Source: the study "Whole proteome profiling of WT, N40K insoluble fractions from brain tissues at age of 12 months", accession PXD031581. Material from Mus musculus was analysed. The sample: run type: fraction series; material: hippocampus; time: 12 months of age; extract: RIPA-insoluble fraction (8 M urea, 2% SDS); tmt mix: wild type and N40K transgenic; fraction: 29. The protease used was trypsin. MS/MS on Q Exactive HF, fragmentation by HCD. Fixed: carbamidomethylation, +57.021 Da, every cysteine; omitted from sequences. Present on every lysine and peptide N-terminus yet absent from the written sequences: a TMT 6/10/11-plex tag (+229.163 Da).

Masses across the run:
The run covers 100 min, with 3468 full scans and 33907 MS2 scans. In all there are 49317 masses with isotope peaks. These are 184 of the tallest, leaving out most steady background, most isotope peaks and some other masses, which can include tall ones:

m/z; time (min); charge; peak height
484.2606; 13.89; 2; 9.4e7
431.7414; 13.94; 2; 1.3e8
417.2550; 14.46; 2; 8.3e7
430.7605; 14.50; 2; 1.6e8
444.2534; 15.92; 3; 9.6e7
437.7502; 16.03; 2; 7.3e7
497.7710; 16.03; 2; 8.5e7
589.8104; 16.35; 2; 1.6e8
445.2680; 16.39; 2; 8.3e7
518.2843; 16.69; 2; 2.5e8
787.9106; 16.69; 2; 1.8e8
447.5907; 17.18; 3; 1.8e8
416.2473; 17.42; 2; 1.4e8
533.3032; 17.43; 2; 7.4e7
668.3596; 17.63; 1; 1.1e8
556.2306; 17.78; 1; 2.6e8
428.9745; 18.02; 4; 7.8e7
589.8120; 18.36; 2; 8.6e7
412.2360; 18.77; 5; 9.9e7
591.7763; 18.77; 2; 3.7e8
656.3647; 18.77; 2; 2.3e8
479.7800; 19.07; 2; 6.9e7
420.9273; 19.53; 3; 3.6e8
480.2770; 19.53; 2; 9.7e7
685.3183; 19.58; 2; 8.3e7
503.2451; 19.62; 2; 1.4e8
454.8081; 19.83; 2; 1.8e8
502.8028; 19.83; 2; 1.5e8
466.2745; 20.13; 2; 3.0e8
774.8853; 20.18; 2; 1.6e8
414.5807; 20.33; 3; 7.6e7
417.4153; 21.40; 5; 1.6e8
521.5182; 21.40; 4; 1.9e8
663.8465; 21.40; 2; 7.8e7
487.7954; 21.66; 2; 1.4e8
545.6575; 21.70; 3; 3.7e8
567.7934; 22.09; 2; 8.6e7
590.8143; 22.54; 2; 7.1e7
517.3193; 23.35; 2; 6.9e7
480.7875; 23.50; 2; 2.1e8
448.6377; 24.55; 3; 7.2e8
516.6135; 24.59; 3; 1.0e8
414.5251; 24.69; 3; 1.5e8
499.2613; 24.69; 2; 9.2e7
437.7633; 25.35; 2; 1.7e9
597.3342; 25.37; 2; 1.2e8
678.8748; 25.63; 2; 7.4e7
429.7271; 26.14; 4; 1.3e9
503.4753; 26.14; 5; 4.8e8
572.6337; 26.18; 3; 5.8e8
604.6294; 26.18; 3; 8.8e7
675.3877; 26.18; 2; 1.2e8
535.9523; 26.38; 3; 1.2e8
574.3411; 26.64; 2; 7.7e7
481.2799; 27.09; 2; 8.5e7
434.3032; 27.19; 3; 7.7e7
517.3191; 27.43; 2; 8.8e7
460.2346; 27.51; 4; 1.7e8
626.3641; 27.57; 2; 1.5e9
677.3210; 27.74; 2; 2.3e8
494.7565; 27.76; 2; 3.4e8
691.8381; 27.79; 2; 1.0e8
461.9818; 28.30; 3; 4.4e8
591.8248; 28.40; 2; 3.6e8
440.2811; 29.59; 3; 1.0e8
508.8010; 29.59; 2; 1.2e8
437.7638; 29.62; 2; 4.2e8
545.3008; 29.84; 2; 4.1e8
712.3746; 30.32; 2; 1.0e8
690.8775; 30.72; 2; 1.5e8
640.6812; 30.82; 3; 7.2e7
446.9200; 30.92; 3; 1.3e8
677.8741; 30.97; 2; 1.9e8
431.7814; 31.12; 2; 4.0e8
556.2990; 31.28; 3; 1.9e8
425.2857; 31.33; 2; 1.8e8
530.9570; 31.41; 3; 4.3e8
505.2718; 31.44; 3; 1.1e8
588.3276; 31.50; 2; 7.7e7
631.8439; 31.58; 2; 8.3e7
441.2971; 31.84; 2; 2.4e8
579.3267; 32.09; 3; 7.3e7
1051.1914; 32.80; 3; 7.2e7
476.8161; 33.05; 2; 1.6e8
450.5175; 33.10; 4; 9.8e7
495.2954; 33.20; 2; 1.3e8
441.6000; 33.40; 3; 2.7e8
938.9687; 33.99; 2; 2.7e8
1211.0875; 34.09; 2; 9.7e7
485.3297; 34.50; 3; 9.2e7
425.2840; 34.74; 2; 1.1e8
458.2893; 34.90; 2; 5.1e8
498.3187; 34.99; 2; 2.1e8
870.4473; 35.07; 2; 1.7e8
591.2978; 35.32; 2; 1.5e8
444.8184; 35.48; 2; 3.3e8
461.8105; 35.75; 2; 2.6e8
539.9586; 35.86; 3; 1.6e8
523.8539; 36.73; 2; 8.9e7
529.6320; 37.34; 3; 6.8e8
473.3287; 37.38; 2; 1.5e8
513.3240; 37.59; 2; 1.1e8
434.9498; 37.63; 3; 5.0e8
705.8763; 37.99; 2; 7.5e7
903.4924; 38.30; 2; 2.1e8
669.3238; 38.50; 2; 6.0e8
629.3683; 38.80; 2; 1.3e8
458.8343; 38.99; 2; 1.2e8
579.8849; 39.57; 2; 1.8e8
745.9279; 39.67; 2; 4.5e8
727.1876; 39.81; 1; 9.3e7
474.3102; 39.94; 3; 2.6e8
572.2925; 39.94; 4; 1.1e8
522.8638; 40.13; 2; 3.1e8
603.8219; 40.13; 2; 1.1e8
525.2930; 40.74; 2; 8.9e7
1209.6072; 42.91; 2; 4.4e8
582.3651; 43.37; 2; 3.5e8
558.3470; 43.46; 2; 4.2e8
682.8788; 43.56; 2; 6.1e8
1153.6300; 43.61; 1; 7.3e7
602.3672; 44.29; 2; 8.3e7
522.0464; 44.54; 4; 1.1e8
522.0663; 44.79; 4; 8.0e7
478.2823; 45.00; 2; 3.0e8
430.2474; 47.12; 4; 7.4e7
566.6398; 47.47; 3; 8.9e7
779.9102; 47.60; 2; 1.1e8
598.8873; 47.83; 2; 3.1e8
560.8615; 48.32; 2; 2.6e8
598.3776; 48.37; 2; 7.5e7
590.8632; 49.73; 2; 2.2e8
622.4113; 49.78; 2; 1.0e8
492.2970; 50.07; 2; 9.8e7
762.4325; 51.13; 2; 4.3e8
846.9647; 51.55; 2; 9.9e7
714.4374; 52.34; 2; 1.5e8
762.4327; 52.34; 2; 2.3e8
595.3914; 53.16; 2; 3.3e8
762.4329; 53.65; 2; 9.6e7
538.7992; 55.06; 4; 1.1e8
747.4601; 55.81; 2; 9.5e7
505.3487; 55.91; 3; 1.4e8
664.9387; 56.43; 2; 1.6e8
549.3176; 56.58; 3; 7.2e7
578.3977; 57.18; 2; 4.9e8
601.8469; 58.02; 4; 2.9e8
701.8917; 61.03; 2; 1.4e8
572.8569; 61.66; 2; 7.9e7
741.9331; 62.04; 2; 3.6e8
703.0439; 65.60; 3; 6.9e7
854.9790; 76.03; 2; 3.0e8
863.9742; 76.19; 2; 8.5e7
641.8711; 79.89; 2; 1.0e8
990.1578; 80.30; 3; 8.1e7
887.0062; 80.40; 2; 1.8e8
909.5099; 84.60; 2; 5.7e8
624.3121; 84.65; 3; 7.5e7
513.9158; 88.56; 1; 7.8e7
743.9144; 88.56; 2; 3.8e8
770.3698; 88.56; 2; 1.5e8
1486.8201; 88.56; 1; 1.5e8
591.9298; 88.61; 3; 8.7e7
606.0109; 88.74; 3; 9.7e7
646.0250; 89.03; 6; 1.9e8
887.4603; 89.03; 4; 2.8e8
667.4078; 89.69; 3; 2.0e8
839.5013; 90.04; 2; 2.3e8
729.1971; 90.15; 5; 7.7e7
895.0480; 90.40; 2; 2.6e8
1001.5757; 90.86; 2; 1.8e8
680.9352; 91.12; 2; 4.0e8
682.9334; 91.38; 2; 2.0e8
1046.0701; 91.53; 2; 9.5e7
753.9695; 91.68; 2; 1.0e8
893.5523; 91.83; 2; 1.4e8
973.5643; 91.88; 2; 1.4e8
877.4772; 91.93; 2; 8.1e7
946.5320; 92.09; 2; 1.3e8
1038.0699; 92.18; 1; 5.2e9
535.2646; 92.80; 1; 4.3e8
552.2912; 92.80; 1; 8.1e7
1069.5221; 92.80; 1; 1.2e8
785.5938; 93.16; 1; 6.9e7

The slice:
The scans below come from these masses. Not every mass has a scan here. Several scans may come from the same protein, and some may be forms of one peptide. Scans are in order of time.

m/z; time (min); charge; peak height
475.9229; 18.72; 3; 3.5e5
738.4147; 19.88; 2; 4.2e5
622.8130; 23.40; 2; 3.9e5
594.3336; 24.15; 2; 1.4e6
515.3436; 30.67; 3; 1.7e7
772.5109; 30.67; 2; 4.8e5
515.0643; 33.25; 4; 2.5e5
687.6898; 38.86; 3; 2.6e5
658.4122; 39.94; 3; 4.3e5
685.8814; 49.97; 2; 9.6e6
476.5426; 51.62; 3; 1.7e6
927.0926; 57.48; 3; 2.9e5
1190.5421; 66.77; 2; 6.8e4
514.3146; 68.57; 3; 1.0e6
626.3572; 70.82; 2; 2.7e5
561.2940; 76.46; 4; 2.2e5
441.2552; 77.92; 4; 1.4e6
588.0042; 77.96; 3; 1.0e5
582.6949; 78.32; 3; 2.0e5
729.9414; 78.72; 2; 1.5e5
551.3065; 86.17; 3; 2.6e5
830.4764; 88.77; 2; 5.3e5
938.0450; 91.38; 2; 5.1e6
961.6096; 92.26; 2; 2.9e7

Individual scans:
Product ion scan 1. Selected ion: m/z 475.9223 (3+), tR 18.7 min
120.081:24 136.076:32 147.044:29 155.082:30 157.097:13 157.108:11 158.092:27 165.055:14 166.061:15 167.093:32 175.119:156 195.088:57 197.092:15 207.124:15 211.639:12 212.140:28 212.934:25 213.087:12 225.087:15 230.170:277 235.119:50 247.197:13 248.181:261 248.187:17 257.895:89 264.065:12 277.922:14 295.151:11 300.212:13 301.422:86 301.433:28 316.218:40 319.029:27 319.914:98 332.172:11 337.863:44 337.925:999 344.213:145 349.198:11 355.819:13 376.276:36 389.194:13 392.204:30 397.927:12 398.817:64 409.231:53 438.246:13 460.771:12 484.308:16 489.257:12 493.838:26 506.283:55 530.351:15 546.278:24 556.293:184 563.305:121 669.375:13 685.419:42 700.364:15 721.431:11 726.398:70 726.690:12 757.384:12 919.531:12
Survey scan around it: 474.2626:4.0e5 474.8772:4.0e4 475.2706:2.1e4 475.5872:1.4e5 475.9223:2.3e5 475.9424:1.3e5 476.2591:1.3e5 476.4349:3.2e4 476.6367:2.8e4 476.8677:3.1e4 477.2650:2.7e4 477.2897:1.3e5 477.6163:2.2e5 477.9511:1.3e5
Likeliest peptide: NPDLGHGPPHR - 0.99
From: Papilin (Papln, Q9EPX2)
Fragment assignments: 230.170 is intact tag, 556.293 is b3+, 175.119 is y1+, 344.213 is b1+, 563.305 is y5+, 726.398 is b5+, 506.283 is y4+, 409.231 is y3+, 316.218 is a1+, 392.204 is y3-NH3+, 158.092 is y1-NH3+, 546.278 is y5-NH3+, 700.364 is y6+, 669.375 is b4+, 389.194 is internal HGPP, 489.257 is y4-NH3+, 757.384 is y7+, 332.172 is internal PPH, 295.151 is y2-NH3+, 157.108 is y1-H2O+

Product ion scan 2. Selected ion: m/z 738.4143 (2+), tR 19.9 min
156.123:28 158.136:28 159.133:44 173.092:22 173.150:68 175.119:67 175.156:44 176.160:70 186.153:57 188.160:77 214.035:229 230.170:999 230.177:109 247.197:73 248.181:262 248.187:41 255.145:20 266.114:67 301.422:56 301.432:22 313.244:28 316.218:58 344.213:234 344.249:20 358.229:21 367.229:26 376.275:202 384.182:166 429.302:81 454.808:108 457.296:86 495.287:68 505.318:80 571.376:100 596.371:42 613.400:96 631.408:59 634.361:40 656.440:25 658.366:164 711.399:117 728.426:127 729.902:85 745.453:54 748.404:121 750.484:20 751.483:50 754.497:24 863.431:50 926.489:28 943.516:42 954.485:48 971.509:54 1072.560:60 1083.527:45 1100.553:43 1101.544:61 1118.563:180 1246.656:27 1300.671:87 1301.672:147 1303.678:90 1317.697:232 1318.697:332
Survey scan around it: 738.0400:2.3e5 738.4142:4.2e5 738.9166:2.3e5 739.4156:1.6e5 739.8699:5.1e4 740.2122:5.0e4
Likeliest peptide: NIRDNEEK - 0.99
From: Transportin-2 (Tnpo2, Q99LG2) (or a close relative)
Fragment assignments: 230.170 is intact tag, 344.213 is b1+, 376.275 is y1+, 728.426 is b4+, 748.404 is y4+, 711.399 is b4-NH3+, 613.400 is b3+, 457.296 is b2+, 729.902 is parent-NH3++, 429.302 is a2+, 505.318 is y2+, 1072.560 is a7+, 316.218 is a1+, 971.509 is b6+, 863.431 is y5+, 954.485 is b6-NH3+, 1083.527 is b7-NH3+, 1100.553 is b7+, 943.516 is a6+, 596.371 is b3-NH3+, 634.361 is y3+

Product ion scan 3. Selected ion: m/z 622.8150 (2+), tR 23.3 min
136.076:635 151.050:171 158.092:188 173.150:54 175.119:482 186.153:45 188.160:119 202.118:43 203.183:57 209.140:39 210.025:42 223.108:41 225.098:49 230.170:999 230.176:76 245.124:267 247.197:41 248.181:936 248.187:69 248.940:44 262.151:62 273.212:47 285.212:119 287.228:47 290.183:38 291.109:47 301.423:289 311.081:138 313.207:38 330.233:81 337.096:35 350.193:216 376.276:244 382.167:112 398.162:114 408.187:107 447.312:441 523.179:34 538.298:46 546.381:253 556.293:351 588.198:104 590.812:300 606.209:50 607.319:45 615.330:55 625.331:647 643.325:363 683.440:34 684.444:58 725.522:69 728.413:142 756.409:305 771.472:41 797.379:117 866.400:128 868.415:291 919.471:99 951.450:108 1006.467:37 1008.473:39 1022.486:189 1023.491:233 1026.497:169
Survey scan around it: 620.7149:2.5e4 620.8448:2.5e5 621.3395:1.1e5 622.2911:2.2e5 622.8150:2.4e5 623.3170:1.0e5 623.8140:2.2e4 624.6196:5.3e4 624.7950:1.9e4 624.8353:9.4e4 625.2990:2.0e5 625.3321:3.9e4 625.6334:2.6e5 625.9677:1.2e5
Likeliest peptide: M[+15.9949]AGDSLYSR - 0.90
From: Actin-binding LIM protein 2 (Ablim2, Q8BL65)
Fragment assignments: 230.170 is intact tag, 625.331 is y5+, 136.076 is imm(Y), 175.119 is y1+, 643.325 is b5-CH4SO+, 556.293 is b4-CH4SO+, 756.409 is b6-CH4SO+, 590.812 is parent-CH4SO++, 868.415 is y8+, 245.124 is y2-NH3+, 158.092 is y1-NH3+, 797.379 is y7+, 408.187 is y3-NH3+, 919.471 is b7-CH4SO+, 262.151 is y2+, 538.298 is y4+, 607.319 is y5-H2O+

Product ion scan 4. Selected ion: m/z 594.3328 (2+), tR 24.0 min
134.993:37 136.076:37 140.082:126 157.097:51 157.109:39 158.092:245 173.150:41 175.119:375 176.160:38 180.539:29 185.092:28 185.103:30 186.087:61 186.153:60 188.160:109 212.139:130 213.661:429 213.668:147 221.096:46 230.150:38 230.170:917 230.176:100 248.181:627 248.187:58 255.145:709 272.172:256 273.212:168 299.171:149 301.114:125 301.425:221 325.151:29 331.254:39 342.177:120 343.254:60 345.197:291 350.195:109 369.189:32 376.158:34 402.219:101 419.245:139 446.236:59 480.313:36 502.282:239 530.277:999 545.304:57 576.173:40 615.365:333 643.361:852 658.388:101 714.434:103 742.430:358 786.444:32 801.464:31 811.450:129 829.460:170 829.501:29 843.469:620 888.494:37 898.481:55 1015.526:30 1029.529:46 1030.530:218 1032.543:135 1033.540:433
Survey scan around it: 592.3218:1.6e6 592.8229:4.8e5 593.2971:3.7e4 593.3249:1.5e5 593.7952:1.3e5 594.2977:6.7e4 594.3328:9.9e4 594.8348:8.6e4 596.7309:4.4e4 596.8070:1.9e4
Likeliest peptide: DGQLVSSPR - 0.99
From: Papilin (Papln, Q9EPX2)
Fragment assignments: 530.277 is b3+, 230.170 is intact tag, 643.361 is b4+, 255.145 is y2-NH3+, 843.469 is y8+, 175.119 is y1+, 742.430 is b5+, 615.365 is a4+, 345.197 is b1+, 272.172 is y2+, 158.092 is y1-NH3+, 502.282 is a3+, 829.460 is b6+, 299.171 is internal GQL, 811.450 is b6-H2O+, 342.177 is y3-NH3+, 714.434 is a5+, 402.219 is b2+, 658.388 is y6+, 186.087 is internal GQ, 446.236 is y4+, 545.304 is y5+, 898.481 is b7-H2O+, 157.097 is internal SP-CO, 157.109 is y1-H2O+, 786.444 is y7+, 801.464 is a6+, 185.092 is internal SP

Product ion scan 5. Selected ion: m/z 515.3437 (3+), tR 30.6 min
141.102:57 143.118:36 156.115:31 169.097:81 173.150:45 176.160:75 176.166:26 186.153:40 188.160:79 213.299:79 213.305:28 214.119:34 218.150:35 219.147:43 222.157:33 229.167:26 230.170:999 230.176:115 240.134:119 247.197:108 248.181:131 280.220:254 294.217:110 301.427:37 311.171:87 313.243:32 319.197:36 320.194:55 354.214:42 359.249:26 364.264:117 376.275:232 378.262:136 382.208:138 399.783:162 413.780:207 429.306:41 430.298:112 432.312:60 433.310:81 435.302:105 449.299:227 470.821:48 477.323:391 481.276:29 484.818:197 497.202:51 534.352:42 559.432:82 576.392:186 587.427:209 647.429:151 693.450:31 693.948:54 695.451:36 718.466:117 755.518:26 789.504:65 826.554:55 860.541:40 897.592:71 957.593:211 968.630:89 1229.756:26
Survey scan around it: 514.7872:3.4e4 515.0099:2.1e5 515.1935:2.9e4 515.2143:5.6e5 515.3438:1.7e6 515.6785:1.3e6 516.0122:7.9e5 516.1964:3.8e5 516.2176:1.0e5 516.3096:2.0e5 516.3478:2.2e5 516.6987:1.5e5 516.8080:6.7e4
Likeliest peptide: KPAAAAVTK - 0.99
From: Histone H1.2 (H1-2, P15864)
Fragment assignments: 230.170 is intact tag, 477.323 is y2+, 376.275 is y1+, 449.299 is b5++, 957.593 is y8+, 587.427 is b1+, 413.780 is b4++, 484.818 is b6++, 576.392 is y3+, 647.429 is y4+, 382.208 is internal PAAAA, 378.262 is b3++, 240.134 is internal PAA, 718.466 is y5+, 294.217 is b1++, 968.630 is b6+, 311.171 is internal PAAA, 559.432 is a1+, 169.097 is internal PA, 897.592 is b5+, 789.504 is y6+, 141.102 is internal PA-CO, 826.554 is b4+, 534.352 is b7++, 860.541 is y7+, 214.119 is internal AAA, 481.276 is internal PAAAAV, 755.518 is b3+, 359.249 is y1-NH3+

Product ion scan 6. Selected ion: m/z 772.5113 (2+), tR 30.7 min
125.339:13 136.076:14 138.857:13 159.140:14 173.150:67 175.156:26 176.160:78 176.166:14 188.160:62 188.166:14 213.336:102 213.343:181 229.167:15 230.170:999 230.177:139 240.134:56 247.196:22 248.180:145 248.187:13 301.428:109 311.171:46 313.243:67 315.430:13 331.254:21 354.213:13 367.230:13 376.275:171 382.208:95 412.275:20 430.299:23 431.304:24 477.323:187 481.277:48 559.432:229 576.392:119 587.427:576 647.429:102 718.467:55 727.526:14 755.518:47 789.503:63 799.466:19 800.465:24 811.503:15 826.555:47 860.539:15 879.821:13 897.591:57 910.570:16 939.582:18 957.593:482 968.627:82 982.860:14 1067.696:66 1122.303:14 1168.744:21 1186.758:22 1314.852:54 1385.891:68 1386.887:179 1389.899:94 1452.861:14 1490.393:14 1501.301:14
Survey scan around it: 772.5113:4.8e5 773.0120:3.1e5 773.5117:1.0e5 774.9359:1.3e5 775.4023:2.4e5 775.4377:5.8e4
The same neutral mass as scan 5, at another charge and at about the same time. Shared peaks include that scan's y1+, y2+, y3+, y4+, y5+, y6+, y7+ and y8+.
Likeliest peptide: KPAAAAVTK - 0.99
From: Histone H1.2 (H1-2, P15864)
Fragment assignments: 230.170 is intact tag, 587.427 is b1+, 957.593 is y8+, 559.432 is a1+, 477.323 is y2+, 376.275 is y1+, 576.392 is y3+, 647.429 is y4+, 382.208 is internal PAAAA, 968.627 is b6+, 1067.696 is b7+, 789.503 is y6+, 897.591 is b5+, 240.134 is internal PAA, 718.467 is y5+, 481.277 is internal PAAAAV, 826.555 is b4+, 755.518 is b3+, 311.171 is internal PAAA, 1168.744 is b8+, 939.582 is y8-H2O+, 860.539 is y7+, 727.526 is a3+

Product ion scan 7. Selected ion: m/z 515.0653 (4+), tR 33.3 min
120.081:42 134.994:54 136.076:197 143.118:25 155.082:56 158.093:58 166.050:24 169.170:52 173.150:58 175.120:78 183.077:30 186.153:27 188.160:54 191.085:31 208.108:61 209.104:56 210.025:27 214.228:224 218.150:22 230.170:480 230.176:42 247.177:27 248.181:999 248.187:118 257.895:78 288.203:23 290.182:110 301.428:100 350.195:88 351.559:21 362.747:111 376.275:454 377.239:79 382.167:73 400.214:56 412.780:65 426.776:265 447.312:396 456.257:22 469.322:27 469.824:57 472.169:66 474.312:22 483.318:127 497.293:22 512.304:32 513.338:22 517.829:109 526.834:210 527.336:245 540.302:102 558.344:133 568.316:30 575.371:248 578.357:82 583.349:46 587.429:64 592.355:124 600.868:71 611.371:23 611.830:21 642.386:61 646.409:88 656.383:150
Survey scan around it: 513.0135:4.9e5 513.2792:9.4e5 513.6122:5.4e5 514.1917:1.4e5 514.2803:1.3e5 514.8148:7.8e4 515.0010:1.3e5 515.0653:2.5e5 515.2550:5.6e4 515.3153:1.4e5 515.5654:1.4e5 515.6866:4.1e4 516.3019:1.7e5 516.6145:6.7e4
Likeliest peptide: KHQISMQVAQAK picked at isotope +1 - 0.99
From: 1-acyl-sn-glycerol-3-phosphate acyltransferase delta (Agpat4, Q8K4X7)
Fragment assignments: 230.170 is intact tag, 376.275 is y1+, 447.312 is y2+, 426.776 is b3++, 575.371 is y3+, 527.336 is b5++ isotope, 526.834 is b5++, 656.383 is b7++, 558.344 is y3-NH3+, 483.318 is b4++, 592.355 is b6++, 362.747 is b2++, 517.829 is b5-H2O++, 646.409 is y4+, 587.429 is b1+, 583.349 is b6-H2O++, 474.312 is b4-H2O++, 351.559 is b5+++

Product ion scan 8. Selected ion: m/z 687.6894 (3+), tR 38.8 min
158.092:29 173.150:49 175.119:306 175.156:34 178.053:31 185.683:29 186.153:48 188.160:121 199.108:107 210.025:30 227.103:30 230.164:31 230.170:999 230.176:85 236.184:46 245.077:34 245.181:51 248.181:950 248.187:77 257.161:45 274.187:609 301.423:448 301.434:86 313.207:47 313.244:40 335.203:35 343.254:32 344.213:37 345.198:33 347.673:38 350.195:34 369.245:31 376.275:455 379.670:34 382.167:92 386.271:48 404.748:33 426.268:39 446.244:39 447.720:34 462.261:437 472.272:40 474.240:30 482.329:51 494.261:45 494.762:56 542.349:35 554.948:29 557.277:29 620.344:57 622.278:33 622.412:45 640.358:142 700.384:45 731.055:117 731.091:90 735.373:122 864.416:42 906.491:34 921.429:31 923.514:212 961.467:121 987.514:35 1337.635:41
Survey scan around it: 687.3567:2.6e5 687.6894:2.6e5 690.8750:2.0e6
Likeliest peptide: RIPM[+15.9949]EDIPEDEDK - 0.90
From: 1-acyl-sn-glycerol-3-phosphate acyltransferase delta (Agpat4, Q8K4X7)
Fragment assignments: 230.170 is intact tag, 376.275 is y1+, 923.514 is b6-CH4SO+, 735.373 is y4+, 961.467 is y6+, 620.344 is y3+, 494.762 is b6++ isotope, 482.329 is b2-NH3+, 386.271 is b1+, 494.261 is b6++, 864.416 is y5+, 987.514 is b6+

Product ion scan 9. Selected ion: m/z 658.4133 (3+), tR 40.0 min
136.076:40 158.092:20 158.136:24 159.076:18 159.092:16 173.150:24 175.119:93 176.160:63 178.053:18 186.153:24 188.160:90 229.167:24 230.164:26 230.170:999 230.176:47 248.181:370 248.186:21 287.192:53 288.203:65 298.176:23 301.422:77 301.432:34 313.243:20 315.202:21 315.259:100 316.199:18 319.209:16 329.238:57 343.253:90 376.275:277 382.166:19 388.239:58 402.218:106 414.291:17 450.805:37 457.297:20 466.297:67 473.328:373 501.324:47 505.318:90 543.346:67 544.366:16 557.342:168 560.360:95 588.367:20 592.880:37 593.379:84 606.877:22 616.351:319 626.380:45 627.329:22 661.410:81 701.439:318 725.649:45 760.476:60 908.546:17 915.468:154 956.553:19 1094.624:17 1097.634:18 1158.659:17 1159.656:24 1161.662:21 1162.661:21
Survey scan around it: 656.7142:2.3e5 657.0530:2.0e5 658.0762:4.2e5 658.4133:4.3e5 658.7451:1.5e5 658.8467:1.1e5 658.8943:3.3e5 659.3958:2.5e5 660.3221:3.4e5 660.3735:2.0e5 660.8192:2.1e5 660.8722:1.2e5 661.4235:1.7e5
Likeliest peptide: INNKANVVTSPK picked at isotope +1 - 0.99
From: Isoform 4 of Calcium/calmodulin-dependent protein kinase type II subunit delta (Camk2d, Q6PHZ2-5)
Fragment assignments: 230.170 is intact tag, 473.328 is y2+, 701.439 is y9++, 376.275 is y1+, 557.342 is b6++, 315.259 is a1+, 560.360 is y3+, 343.253 is b1+, 661.410 is y4+, 543.346 is a3+, 760.476 is y5+, 606.877 is b7++, 457.297 is b2+, 956.553 is y7-NH3+

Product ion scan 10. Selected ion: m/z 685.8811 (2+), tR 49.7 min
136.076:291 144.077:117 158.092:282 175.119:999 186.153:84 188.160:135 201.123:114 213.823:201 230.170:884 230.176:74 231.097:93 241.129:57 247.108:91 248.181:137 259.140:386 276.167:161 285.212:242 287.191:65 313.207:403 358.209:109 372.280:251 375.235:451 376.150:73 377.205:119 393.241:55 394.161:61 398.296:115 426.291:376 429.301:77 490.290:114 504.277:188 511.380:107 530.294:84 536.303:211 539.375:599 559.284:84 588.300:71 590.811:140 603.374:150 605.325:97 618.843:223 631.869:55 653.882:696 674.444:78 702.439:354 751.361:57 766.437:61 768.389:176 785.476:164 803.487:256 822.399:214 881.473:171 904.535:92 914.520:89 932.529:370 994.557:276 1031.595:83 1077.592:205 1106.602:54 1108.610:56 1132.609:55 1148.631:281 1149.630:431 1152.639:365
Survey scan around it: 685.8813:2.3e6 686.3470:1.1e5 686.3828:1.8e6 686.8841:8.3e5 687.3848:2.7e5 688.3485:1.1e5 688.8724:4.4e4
Likeliest peptide: M[+15.9949]LLYTEVTR - 0.99
From: Rab GDP dissociation inhibitor alpha (Gdi1, P50396)
Fragment assignments: 175.119 is y1+, 230.170 is intact tag, 653.882 is parent-CH4SO++, 539.375 is b3-CH4SO+, 375.235 is y3+, 259.140 is y2-NH3+, 426.291 is b2-CH4SO+, 932.529 is b6-CH4SO+, 702.439 is b4-CH4SO+, 136.076 is imm(Y), 158.092 is y1-NH3+, 994.557 is y8+, 803.487 is b5-CH4SO+, 1077.592 is b7-H2O+, 504.277 is y4+, 768.389 is y6+, 881.473 is y7+, 276.167 is y2+, 603.374 is b3+, 377.205 is b1+, 490.290 is b2+, 358.209 is y3-NH3+, 605.325 is y5+, 1031.595 is b7-CH4SO+, 376.150 is internal YTE-H2O, 588.300 is y5-NH3+, 766.437 is b4+, 394.161 is internal YTE, 751.361 is y6-NH3+

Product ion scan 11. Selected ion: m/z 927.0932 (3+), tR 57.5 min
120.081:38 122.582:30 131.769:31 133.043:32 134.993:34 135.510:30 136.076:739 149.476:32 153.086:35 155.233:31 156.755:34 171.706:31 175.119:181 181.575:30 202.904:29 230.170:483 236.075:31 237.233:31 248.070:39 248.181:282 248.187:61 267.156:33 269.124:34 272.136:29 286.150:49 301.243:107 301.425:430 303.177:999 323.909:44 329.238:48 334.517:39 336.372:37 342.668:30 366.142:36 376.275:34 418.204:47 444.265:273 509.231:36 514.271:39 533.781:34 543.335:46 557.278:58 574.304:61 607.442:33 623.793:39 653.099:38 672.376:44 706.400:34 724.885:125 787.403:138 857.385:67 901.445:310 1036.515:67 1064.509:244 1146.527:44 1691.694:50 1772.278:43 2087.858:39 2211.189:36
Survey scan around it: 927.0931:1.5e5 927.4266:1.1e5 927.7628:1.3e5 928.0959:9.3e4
Likeliest peptide: VDVEDGGYYSCVAFNGQDRDQR - 0.99
From: Papilin (Papln, Q9EPX2)
Fragment assignments: 303.177 is y2+, 136.076 is imm(Y), 230.170 is intact tag, 901.445 is b7+, 444.265 is b2+, 1064.509 is b8+, 175.119 is y1+, 787.403 is b5+, 301.243 is a1+, 857.385 is y7-NH3+, 1036.515 is a8+, 574.304 is y4+, 557.278 is y4-NH3+, 286.150 is y2-NH3+, 329.238 is b1+, 418.204 is y3+, 543.335 is b3+, 672.376 is b4+, 248.070 is internal SC, 120.081 is imm(F), 133.043 is imm(C(cam)), 272.136 is internal DR

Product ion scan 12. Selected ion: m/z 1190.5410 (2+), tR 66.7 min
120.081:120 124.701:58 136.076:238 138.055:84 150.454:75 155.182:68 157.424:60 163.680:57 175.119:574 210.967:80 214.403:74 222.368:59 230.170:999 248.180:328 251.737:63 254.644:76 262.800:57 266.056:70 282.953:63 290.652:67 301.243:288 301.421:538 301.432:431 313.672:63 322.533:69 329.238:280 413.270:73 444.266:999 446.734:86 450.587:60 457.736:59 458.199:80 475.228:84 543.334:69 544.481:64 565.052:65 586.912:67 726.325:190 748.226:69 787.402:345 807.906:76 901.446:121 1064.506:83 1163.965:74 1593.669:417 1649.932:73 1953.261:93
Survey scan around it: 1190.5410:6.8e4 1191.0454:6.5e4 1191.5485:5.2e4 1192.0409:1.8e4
Relative to scan 11, this peptide measures about 399.19 Da lighter. Shared peaks include scan 11's b1+, b2+, b3+, b5+, b7+, b8+ and y1+.
Likeliest peptide: VDVEDGGYYSCVAFNGQDR - 0.90
From: Papilin (Papln, Q9EPX2)
Fragment assignments: 230.170 is intact tag, 444.266 is b2+, 175.119 is y1+, 1593.669 is y14+, 787.402 is b5+, 301.243 is a1+, 329.238 is b1+, 136.076 is imm(Y), 901.446 is b7+, 120.081 is imm(F), 475.228 is y4+, 1064.506 is b8+, 458.199 is y4-NH3+, 543.334 is b3+

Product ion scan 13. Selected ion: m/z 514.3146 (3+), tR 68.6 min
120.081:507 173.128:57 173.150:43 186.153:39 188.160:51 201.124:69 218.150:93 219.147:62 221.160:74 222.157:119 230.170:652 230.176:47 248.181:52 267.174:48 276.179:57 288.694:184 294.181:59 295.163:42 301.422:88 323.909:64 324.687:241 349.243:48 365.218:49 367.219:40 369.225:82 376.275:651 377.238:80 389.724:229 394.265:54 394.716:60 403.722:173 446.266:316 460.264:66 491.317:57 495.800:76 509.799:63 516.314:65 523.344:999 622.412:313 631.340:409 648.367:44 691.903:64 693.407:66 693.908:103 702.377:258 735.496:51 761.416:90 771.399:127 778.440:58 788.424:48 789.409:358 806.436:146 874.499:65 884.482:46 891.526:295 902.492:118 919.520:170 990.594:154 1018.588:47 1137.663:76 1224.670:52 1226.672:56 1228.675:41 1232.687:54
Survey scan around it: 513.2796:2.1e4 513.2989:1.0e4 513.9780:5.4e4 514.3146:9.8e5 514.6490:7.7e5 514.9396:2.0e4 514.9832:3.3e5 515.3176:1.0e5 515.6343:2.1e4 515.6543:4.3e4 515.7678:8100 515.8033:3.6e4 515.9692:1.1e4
Likeliest peptide: FRDASLVFK - 0.99
From: ATP-binding cassette sub-family E member 1 (Abce1, P61222)
Fragment assignments: 523.344 is y2+, 230.170 is intact tag, 376.275 is y1+, 120.081 is imm(F), 631.340 is b3-NH3+, 789.409 is b5-NH3+, 622.412 is y3+, 891.526 is a6+, 702.377 is b4-NH3+, 324.687 is b3++, 403.722 is b5++, 919.520 is b6+, 990.594 is a7+, 806.436 is b5+, 902.492 is b6-NH3+, 377.238 is b1+, 201.124 is internal SL, 460.264 is b6++, 516.314 is b2-NH3+, 509.799 is b7++, 394.716 is b5-H2O++, 778.440 is a5+, 173.128 is internal SL-CO, 735.496 is y4+, 349.243 is a1+, 267.174 is b2++, 788.424 is b5-H2O+, 1018.588 is b7+, 648.367 is b3+

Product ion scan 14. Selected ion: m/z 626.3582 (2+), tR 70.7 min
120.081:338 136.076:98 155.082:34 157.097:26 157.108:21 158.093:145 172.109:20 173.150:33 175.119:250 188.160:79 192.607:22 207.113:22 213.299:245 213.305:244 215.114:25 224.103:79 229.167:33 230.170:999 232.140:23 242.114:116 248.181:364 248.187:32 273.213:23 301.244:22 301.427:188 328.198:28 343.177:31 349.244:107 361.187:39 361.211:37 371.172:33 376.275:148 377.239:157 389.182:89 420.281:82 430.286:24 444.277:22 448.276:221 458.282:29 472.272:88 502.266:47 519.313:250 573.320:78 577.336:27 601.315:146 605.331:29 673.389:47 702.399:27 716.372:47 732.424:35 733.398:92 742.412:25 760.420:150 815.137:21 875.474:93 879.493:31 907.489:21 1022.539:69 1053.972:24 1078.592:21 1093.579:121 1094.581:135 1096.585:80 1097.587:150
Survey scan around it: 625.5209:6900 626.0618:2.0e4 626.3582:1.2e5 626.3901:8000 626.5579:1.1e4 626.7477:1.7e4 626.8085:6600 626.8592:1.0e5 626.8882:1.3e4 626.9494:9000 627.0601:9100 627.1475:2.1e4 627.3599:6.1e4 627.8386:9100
Likeliest peptide: FAAPGSFLGR - 0.99
From: SHC-transforming protein 2 (Shc2, Q8BMC3)
Fragment assignments: 230.170 is intact tag, 120.081 is imm(F), 175.119 is y1+, 519.313 is b3+, 448.276 is b2+, 377.239 is b1+, 760.420 is b6+, 158.093 is y1-NH3+, 242.114 is internal PGS, 349.244 is a1+, 875.474 is y9+, 733.398 is y7+, 389.182 is internal PGSF, 420.281 is a2+, 224.103 is internal PGS-H2O, 502.266 is internal PGSFL, 673.389 is b5+, 716.372 is y7-NH3+, 732.424 is a6+, 879.493 is a7+, 328.198 is y3-NH3+, 215.114 is y2-NH3+, 742.412 is b6-H2O+, 232.140 is y2+, 157.108 is y1-H2O+, 907.489 is b7+

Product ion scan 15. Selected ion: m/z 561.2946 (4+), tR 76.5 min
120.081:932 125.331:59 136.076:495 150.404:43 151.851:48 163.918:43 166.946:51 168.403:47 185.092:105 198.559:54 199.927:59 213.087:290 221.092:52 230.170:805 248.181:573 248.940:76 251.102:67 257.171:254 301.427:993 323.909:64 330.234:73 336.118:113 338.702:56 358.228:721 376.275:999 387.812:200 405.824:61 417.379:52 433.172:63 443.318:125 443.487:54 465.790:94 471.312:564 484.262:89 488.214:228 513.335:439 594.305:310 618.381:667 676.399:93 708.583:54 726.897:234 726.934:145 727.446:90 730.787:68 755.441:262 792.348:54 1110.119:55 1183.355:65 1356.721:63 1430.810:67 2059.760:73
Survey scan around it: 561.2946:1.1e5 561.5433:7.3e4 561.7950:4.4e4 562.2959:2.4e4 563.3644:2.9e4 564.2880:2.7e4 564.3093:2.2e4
Likeliest peptide: QIFHPDYGMFTYHK - 0.99
From: Probable E3 ubiquitin-protein ligase HECTD2 (Hectd2, Q8CDU6)
Fragment assignments: 376.275 is y1+, 120.081 is imm(F), 230.170 is intact tag, 358.228 is b1+, 618.381 is b3+, 471.312 is b2+, 136.076 is imm(Y), 513.335 is y2+, 594.305 is b8++, 213.087 is internal PD, 755.441 is b4+, 257.171 is y2++, 443.318 is a2+, 336.118 is internal DYG, 185.092 is internal PD-CO, 676.399 is y3+, 727.446 is a4+, 484.262 is b6++, 330.234 is a1+, 433.172 is internal PDYG, 338.702 is y3++, 221.092 is internal YG

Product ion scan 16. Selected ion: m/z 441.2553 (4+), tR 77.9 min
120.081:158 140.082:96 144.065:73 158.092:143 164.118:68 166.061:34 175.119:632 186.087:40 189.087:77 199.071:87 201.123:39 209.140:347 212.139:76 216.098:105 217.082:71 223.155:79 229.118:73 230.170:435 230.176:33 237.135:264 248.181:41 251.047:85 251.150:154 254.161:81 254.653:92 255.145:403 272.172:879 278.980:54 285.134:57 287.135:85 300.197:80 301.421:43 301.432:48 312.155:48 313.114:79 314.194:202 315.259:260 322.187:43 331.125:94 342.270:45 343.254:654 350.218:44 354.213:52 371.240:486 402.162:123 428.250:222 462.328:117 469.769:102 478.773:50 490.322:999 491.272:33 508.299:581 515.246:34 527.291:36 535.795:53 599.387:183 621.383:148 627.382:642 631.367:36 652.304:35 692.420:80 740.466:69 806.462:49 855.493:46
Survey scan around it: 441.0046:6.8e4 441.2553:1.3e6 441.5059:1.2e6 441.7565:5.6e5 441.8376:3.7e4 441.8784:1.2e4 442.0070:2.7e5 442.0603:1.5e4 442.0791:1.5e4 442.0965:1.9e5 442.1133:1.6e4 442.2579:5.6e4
Likeliest peptide: IFHIDTNALHVPR - 0.99
From: Actin-like protein 6B (Actl6b, Q99MR0)
Fragment assignments: 490.322 is b2+, 272.172 is y2+, 343.254 is b1+, 627.382 is b3+, 175.119 is y1+, 508.299 is y4+, 371.240 is y3+, 230.170 is intact tag, 255.145 is y2-NH3+, 209.140 is internal HV-CO, 237.135 is internal HV, 315.259 is a1+, 428.250 is b5++, 314.194 is b3++, 599.387 is a3+, 120.081 is imm(F), 251.150 is internal HI, 621.383 is y5+, 158.092 is y1-NH3+, 402.162 is internal DTNA, 462.328 is a2+, 216.098 is internal TN, 469.769 is b6-H2O++, 331.125 is internal DTN, 254.653 is y4++, 199.071 is internal DT-H2O, 287.135 is internal TNA, 254.161 is y2-H2O+, 692.420 is y6+, 223.155 is internal HI-CO, 313.114 is internal DTN-H2O, 189.087 is internal DT-CO, 229.118 is internal ID, 217.082 is internal DT, 740.466 is b4+, 285.134 is internal FH, 535.795 is b7++, 354.213 is y3-NH3+, 478.773 is b6++, 806.462 is y7+, 855.493 is b5+, 350.218 is internal LHV, 322.187 is internal ALH, 186.087 is internal NA, 201.123 is internal ID-CO, 491.272 is y4-NH3+

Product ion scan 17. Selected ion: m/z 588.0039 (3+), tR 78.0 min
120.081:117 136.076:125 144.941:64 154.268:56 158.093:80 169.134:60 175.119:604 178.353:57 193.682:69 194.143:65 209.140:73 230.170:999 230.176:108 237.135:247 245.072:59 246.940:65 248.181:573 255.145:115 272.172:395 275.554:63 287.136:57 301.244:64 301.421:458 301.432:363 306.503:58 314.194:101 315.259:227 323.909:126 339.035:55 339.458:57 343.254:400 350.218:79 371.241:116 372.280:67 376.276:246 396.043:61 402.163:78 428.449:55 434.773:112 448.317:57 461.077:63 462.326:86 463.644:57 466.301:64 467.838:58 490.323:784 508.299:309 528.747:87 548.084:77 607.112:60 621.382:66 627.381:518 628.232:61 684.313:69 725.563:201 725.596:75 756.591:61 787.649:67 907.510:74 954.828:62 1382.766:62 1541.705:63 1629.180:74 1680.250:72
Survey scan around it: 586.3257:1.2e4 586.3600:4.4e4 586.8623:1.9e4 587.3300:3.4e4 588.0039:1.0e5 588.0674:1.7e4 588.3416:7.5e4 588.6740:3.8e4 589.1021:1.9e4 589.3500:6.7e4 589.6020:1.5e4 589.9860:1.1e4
Same neutral mass as scan 16, in a different charge state and at about the same time. The peaks in common include that scan's b2+, b3+, b3++, y1+, y2+, y3+, y4+ and y5+.
Likeliest peptide: IFHIDTNALHVPR - 0.99
From: Actin-like protein 6B (Actl6b, Q99MR0)
Fragment assignments: 230.170 is intact tag, 490.323 is b2+, 175.119 is y1+, 627.381 is b3+, 343.254 is b1+, 272.172 is y2+, 508.299 is y4+, 315.259 is a1+, 120.081 is imm(F), 371.241 is y3+, 255.145 is y2-NH3+, 314.194 is b3++, 462.326 is a2+, 158.093 is y1-NH3+, 350.218 is internal LHV, 402.163 is internal DTNA, 907.510 is y8+, 621.382 is y5+, 287.136 is internal TNA

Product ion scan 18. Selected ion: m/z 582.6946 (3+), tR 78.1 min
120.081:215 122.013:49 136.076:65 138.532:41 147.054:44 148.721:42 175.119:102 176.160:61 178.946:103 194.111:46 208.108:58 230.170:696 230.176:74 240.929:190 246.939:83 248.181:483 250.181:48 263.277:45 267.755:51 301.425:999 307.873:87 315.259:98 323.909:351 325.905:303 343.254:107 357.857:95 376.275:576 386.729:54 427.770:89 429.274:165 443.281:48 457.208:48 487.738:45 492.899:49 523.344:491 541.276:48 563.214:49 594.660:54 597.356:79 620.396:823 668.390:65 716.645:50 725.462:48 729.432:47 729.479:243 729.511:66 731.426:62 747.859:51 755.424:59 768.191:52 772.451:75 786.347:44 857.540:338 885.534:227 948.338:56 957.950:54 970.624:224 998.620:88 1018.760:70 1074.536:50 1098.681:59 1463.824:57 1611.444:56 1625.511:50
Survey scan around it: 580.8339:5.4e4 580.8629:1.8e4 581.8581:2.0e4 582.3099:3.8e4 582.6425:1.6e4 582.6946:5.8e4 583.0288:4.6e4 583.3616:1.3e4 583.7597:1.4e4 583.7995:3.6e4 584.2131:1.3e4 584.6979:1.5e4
Likeliest peptide: IRDASLLQPFK - 0.99
From: NAD kinase (Nadk, P58058)
Fragment assignments: 620.396 is y3+, 230.170 is intact tag, 376.275 is y1+, 523.344 is y2+, 857.540 is a6+, 885.534 is b6+, 970.624 is a7+, 120.081 is imm(F), 343.254 is b1+, 315.259 is a1+, 998.620 is b7+, 597.356 is b3-NH3+, 772.451 is b5+, 668.390 is b4-NH3+, 731.426 is y4-NH3+, 755.424 is b5-NH3+, 386.729 is b5++, 250.181 is b2++

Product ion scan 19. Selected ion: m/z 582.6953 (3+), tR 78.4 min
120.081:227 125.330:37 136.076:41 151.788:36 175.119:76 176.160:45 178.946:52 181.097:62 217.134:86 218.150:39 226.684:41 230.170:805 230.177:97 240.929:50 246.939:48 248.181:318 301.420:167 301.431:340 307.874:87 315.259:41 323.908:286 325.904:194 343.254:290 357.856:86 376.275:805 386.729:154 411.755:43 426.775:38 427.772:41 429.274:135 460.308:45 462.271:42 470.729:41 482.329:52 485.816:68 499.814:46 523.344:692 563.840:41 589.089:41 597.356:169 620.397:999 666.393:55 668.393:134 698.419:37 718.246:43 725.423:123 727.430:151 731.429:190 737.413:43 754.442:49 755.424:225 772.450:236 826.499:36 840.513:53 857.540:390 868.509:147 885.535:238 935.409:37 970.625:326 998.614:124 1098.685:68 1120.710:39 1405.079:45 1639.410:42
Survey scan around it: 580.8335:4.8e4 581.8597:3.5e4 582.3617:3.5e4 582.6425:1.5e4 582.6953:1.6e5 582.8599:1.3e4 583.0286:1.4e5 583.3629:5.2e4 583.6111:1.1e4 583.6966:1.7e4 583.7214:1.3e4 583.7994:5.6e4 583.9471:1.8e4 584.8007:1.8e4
Same precursor as scan 18 and at about the same time. The peaks in common include scan 18's b1+, b5+, b5++, b6+, b7+, y1+, y2+ and y3+.
Likeliest peptide: IRDASLLQPFK - 0.99
From: NAD kinase (Nadk, P58058)
Fragment assignments: 620.397 is y3+, 376.275 is y1+, 230.170 is intact tag, 523.344 is y2+, 857.540 is a6+, 970.625 is a7+, 343.254 is b1+, 885.535 is b6+, 772.450 is b5+, 120.081 is imm(F), 755.424 is b5-NH3+, 731.429 is y4-NH3+, 597.356 is b3-NH3+, 386.729 is b5++, 868.509 is b6-NH3+, 668.393 is b4-NH3+, 998.614 is b7+, 482.329 is b2-NH3+, 754.442 is b5-H2O+, 499.814 is b7++, 563.840 is b8++, 315.259 is a1+

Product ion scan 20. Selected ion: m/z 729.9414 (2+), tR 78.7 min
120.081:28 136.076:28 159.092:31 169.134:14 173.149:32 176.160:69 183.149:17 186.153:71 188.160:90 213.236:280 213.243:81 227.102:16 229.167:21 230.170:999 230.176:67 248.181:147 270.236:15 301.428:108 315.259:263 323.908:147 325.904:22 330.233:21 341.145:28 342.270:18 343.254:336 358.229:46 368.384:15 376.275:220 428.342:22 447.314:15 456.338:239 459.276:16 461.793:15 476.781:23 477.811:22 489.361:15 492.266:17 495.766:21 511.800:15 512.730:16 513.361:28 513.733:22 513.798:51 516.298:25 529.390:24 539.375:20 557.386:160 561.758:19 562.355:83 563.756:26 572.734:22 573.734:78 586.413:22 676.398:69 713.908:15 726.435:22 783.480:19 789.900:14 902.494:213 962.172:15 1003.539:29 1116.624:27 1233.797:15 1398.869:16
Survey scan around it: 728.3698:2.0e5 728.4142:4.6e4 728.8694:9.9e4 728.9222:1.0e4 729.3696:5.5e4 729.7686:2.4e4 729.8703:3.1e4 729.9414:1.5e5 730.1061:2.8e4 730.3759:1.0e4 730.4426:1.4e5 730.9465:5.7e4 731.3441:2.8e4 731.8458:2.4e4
Likeliest peptide: ILTPENWK - 0.99
From: Thymidine kinase 2, mitochondrial (Tk2, Q9R088)
Fragment assignments: 230.170 is intact tag, 343.254 is b1+, 315.259 is a1+, 456.338 is b2+, 376.275 is y1+, 902.494 is y5+, 557.386 is b3+, 562.355 is y2+, 676.398 is y3+, 159.092 is imm(W), 1003.539 is y6+, 341.145 is internal PEN, 1116.624 is y7+, 529.390 is a3+, 428.342 is a2+, 539.375 is b3-H2O+, 783.480 is b5+

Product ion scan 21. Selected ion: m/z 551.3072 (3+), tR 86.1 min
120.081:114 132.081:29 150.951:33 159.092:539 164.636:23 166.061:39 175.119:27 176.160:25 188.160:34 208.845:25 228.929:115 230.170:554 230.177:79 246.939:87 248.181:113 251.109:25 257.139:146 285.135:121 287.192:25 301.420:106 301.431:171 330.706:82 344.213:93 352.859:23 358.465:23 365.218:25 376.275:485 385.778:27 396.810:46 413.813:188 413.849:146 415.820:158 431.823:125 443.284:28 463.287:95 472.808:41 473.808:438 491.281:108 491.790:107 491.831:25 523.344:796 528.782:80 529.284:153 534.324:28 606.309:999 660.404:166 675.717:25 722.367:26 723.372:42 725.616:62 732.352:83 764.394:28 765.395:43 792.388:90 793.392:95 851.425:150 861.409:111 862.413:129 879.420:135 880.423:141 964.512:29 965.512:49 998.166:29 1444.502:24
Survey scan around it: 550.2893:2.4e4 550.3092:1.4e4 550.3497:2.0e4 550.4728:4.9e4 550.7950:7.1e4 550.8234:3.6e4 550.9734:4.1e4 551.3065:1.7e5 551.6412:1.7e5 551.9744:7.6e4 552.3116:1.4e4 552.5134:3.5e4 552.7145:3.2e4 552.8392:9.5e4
Likeliest peptide: GGFDWSLHFK - 0.99
From: Polypeptide N-acetylgalactosaminyltransferase 16 (Galnt16, Q9JJ61)
Fragment assignments: 606.309 is b4+, 523.344 is y2+, 230.170 is intact tag, 159.092 is imm(W), 376.275 is y1+, 660.404 is y3+, 851.425 is a6+, 257.139 is internal HF-CO, 880.423 is b6+ isotope, 879.420 is b6+, 285.135 is internal HF, 120.081 is imm(F), 861.409 is b6-H2O+, 491.281 is b3+, 463.287 is a3+, 344.213 is b2+, 792.388 is b5+, 330.706 is y3++, 764.394 is a5+, 287.192 is b1+

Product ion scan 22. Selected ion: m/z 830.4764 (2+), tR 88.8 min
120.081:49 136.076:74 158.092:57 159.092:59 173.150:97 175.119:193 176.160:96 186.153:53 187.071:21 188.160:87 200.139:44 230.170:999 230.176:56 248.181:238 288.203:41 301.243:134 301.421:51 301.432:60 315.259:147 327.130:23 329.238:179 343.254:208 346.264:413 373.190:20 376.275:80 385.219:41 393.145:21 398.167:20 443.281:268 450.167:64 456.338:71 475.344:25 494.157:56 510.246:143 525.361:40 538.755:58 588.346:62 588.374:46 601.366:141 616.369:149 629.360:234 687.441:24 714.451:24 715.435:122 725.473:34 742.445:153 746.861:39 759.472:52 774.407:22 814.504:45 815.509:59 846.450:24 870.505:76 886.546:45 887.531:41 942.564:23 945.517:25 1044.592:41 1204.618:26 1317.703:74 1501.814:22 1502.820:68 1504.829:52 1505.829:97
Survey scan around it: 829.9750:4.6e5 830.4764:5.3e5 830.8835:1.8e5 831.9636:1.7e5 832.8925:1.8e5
Likeliest peptide: LLCVVAGESVNIR picked at isotope +1 - 0.99
From: Papilin (Papln, Q9EPX2)
Fragment assignments: 230.170 is intact tag, 343.254 is b1+, 175.119 is y1+, 616.369 is b3+, 315.259 is a1+, 715.435 is b4+, 456.338 is b2+, 588.346 is y5+, 815.509 is b5+ isotope, 158.092 is y1-NH3+, 588.374 is a3+, 814.504 is b5+, 288.203 is y2+, 385.219 is y3-NH3+, 687.441 is a4+, 942.564 is b7+, 774.407 is y7+, 373.190 is internal LCV

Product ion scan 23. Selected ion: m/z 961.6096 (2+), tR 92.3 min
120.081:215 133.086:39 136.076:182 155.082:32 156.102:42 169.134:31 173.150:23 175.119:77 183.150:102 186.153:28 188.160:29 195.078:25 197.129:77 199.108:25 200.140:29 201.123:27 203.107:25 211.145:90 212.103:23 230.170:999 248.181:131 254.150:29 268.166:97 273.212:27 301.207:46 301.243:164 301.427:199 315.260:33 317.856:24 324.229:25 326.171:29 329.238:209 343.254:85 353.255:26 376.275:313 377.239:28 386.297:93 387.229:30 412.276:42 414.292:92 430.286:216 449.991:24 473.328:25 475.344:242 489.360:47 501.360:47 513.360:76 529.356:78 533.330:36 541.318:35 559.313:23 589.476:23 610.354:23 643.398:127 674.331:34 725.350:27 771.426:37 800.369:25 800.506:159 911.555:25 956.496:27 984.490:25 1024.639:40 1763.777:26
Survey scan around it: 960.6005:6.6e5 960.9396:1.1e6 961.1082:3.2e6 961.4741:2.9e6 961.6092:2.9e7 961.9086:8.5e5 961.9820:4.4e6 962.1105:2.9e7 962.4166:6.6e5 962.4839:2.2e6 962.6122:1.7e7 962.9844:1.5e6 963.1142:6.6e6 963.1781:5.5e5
Likeliest peptide: VTVNPGLLVPLDVK - 0.99
Fragment assignments: 230.170 is intact tag, 376.275 is y1+, 475.344 is y2+, 430.286 is b2+, 329.238 is b1+, 301.243 is a1+, 800.506 is y5+, 643.398 is b4+, 268.166 is internal PGL, 529.356 is b3+, 501.360 is a3+, 412.276 is b2-H2O+, 326.171 is internal PLD

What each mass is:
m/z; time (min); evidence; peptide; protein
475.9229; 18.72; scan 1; NPDLGHGPPHR; Papln
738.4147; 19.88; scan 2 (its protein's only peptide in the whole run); NIRDNEEK; Tnpo2 (or a close relative) (rests on one peptide)
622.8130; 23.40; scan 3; M[+15.9949]AGDSLYSR; Ablim2
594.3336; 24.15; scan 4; DGQLVSSPR; Papln
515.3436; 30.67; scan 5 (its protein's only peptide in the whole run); KPAAAAVTK; H1-2 (rests on one peptide)
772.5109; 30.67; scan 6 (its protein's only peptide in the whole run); KPAAAAVTK; H1-2 (rests on one peptide)
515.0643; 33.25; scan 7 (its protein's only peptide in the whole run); KHQISMQVAQAK picked at isotope +1; Agpat4 (rests on one peptide)
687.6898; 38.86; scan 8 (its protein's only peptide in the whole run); RIPM[+15.9949]EDIPEDEDK; Agpat4 (rests on one peptide)
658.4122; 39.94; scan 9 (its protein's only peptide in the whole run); INNKANVVTSPK picked at isotope +1; Camk2d (rests on one peptide)
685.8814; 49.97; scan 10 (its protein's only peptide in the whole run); M[+15.9949]LLYTEVTR; Gdi1 (rests on one peptide)
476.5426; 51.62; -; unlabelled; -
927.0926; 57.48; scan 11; VDVEDGGYYSCVAFNGQDRDQR; Papln
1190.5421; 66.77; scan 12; VDVEDGGYYSCVAFNGQDR; Papln
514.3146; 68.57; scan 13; FRDASLVFK; Abce1
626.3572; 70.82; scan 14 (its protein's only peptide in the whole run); FAAPGSFLGR; Shc2 (rests on one peptide)
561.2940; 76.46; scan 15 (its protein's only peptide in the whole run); QIFHPDYGMFTYHK; Hectd2 (rests on one peptide)
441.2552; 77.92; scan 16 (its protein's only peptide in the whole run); IFHIDTNALHVPR; Actl6b (rests on one peptide)
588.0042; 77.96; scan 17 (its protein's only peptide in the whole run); IFHIDTNALHVPR; Actl6b (rests on one peptide)
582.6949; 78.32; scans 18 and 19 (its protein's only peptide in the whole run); IRDASLLQPFK; Nadk (rests on one peptide)
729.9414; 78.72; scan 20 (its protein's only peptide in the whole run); ILTPENWK; Tk2 (rests on one peptide)
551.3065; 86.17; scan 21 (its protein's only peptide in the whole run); GGFDWSLHFK; Galnt16 (rests on one peptide)
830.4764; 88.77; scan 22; LLCVVAGESVNIR picked at isotope +1; Papln
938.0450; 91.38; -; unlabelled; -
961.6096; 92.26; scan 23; VTVNPGLLVPLDVK; -

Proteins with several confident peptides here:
- Scans 1, 4, 11, 12 and 22: 5 peptides of Papilin (Papln, Q9EPX2). These scans cover residues 1010-1020, 1080-1088, 1102-1123 and 1152-1164 of its 1280 residues.
- Scans 7 and 8: 2 peptides of 1-acyl-sn-glycerol-3-phosphate acyltransferase delta (Agpat4, Q8K4X7). These scans cover residues 184-195 and 257-269 of its 378 residues.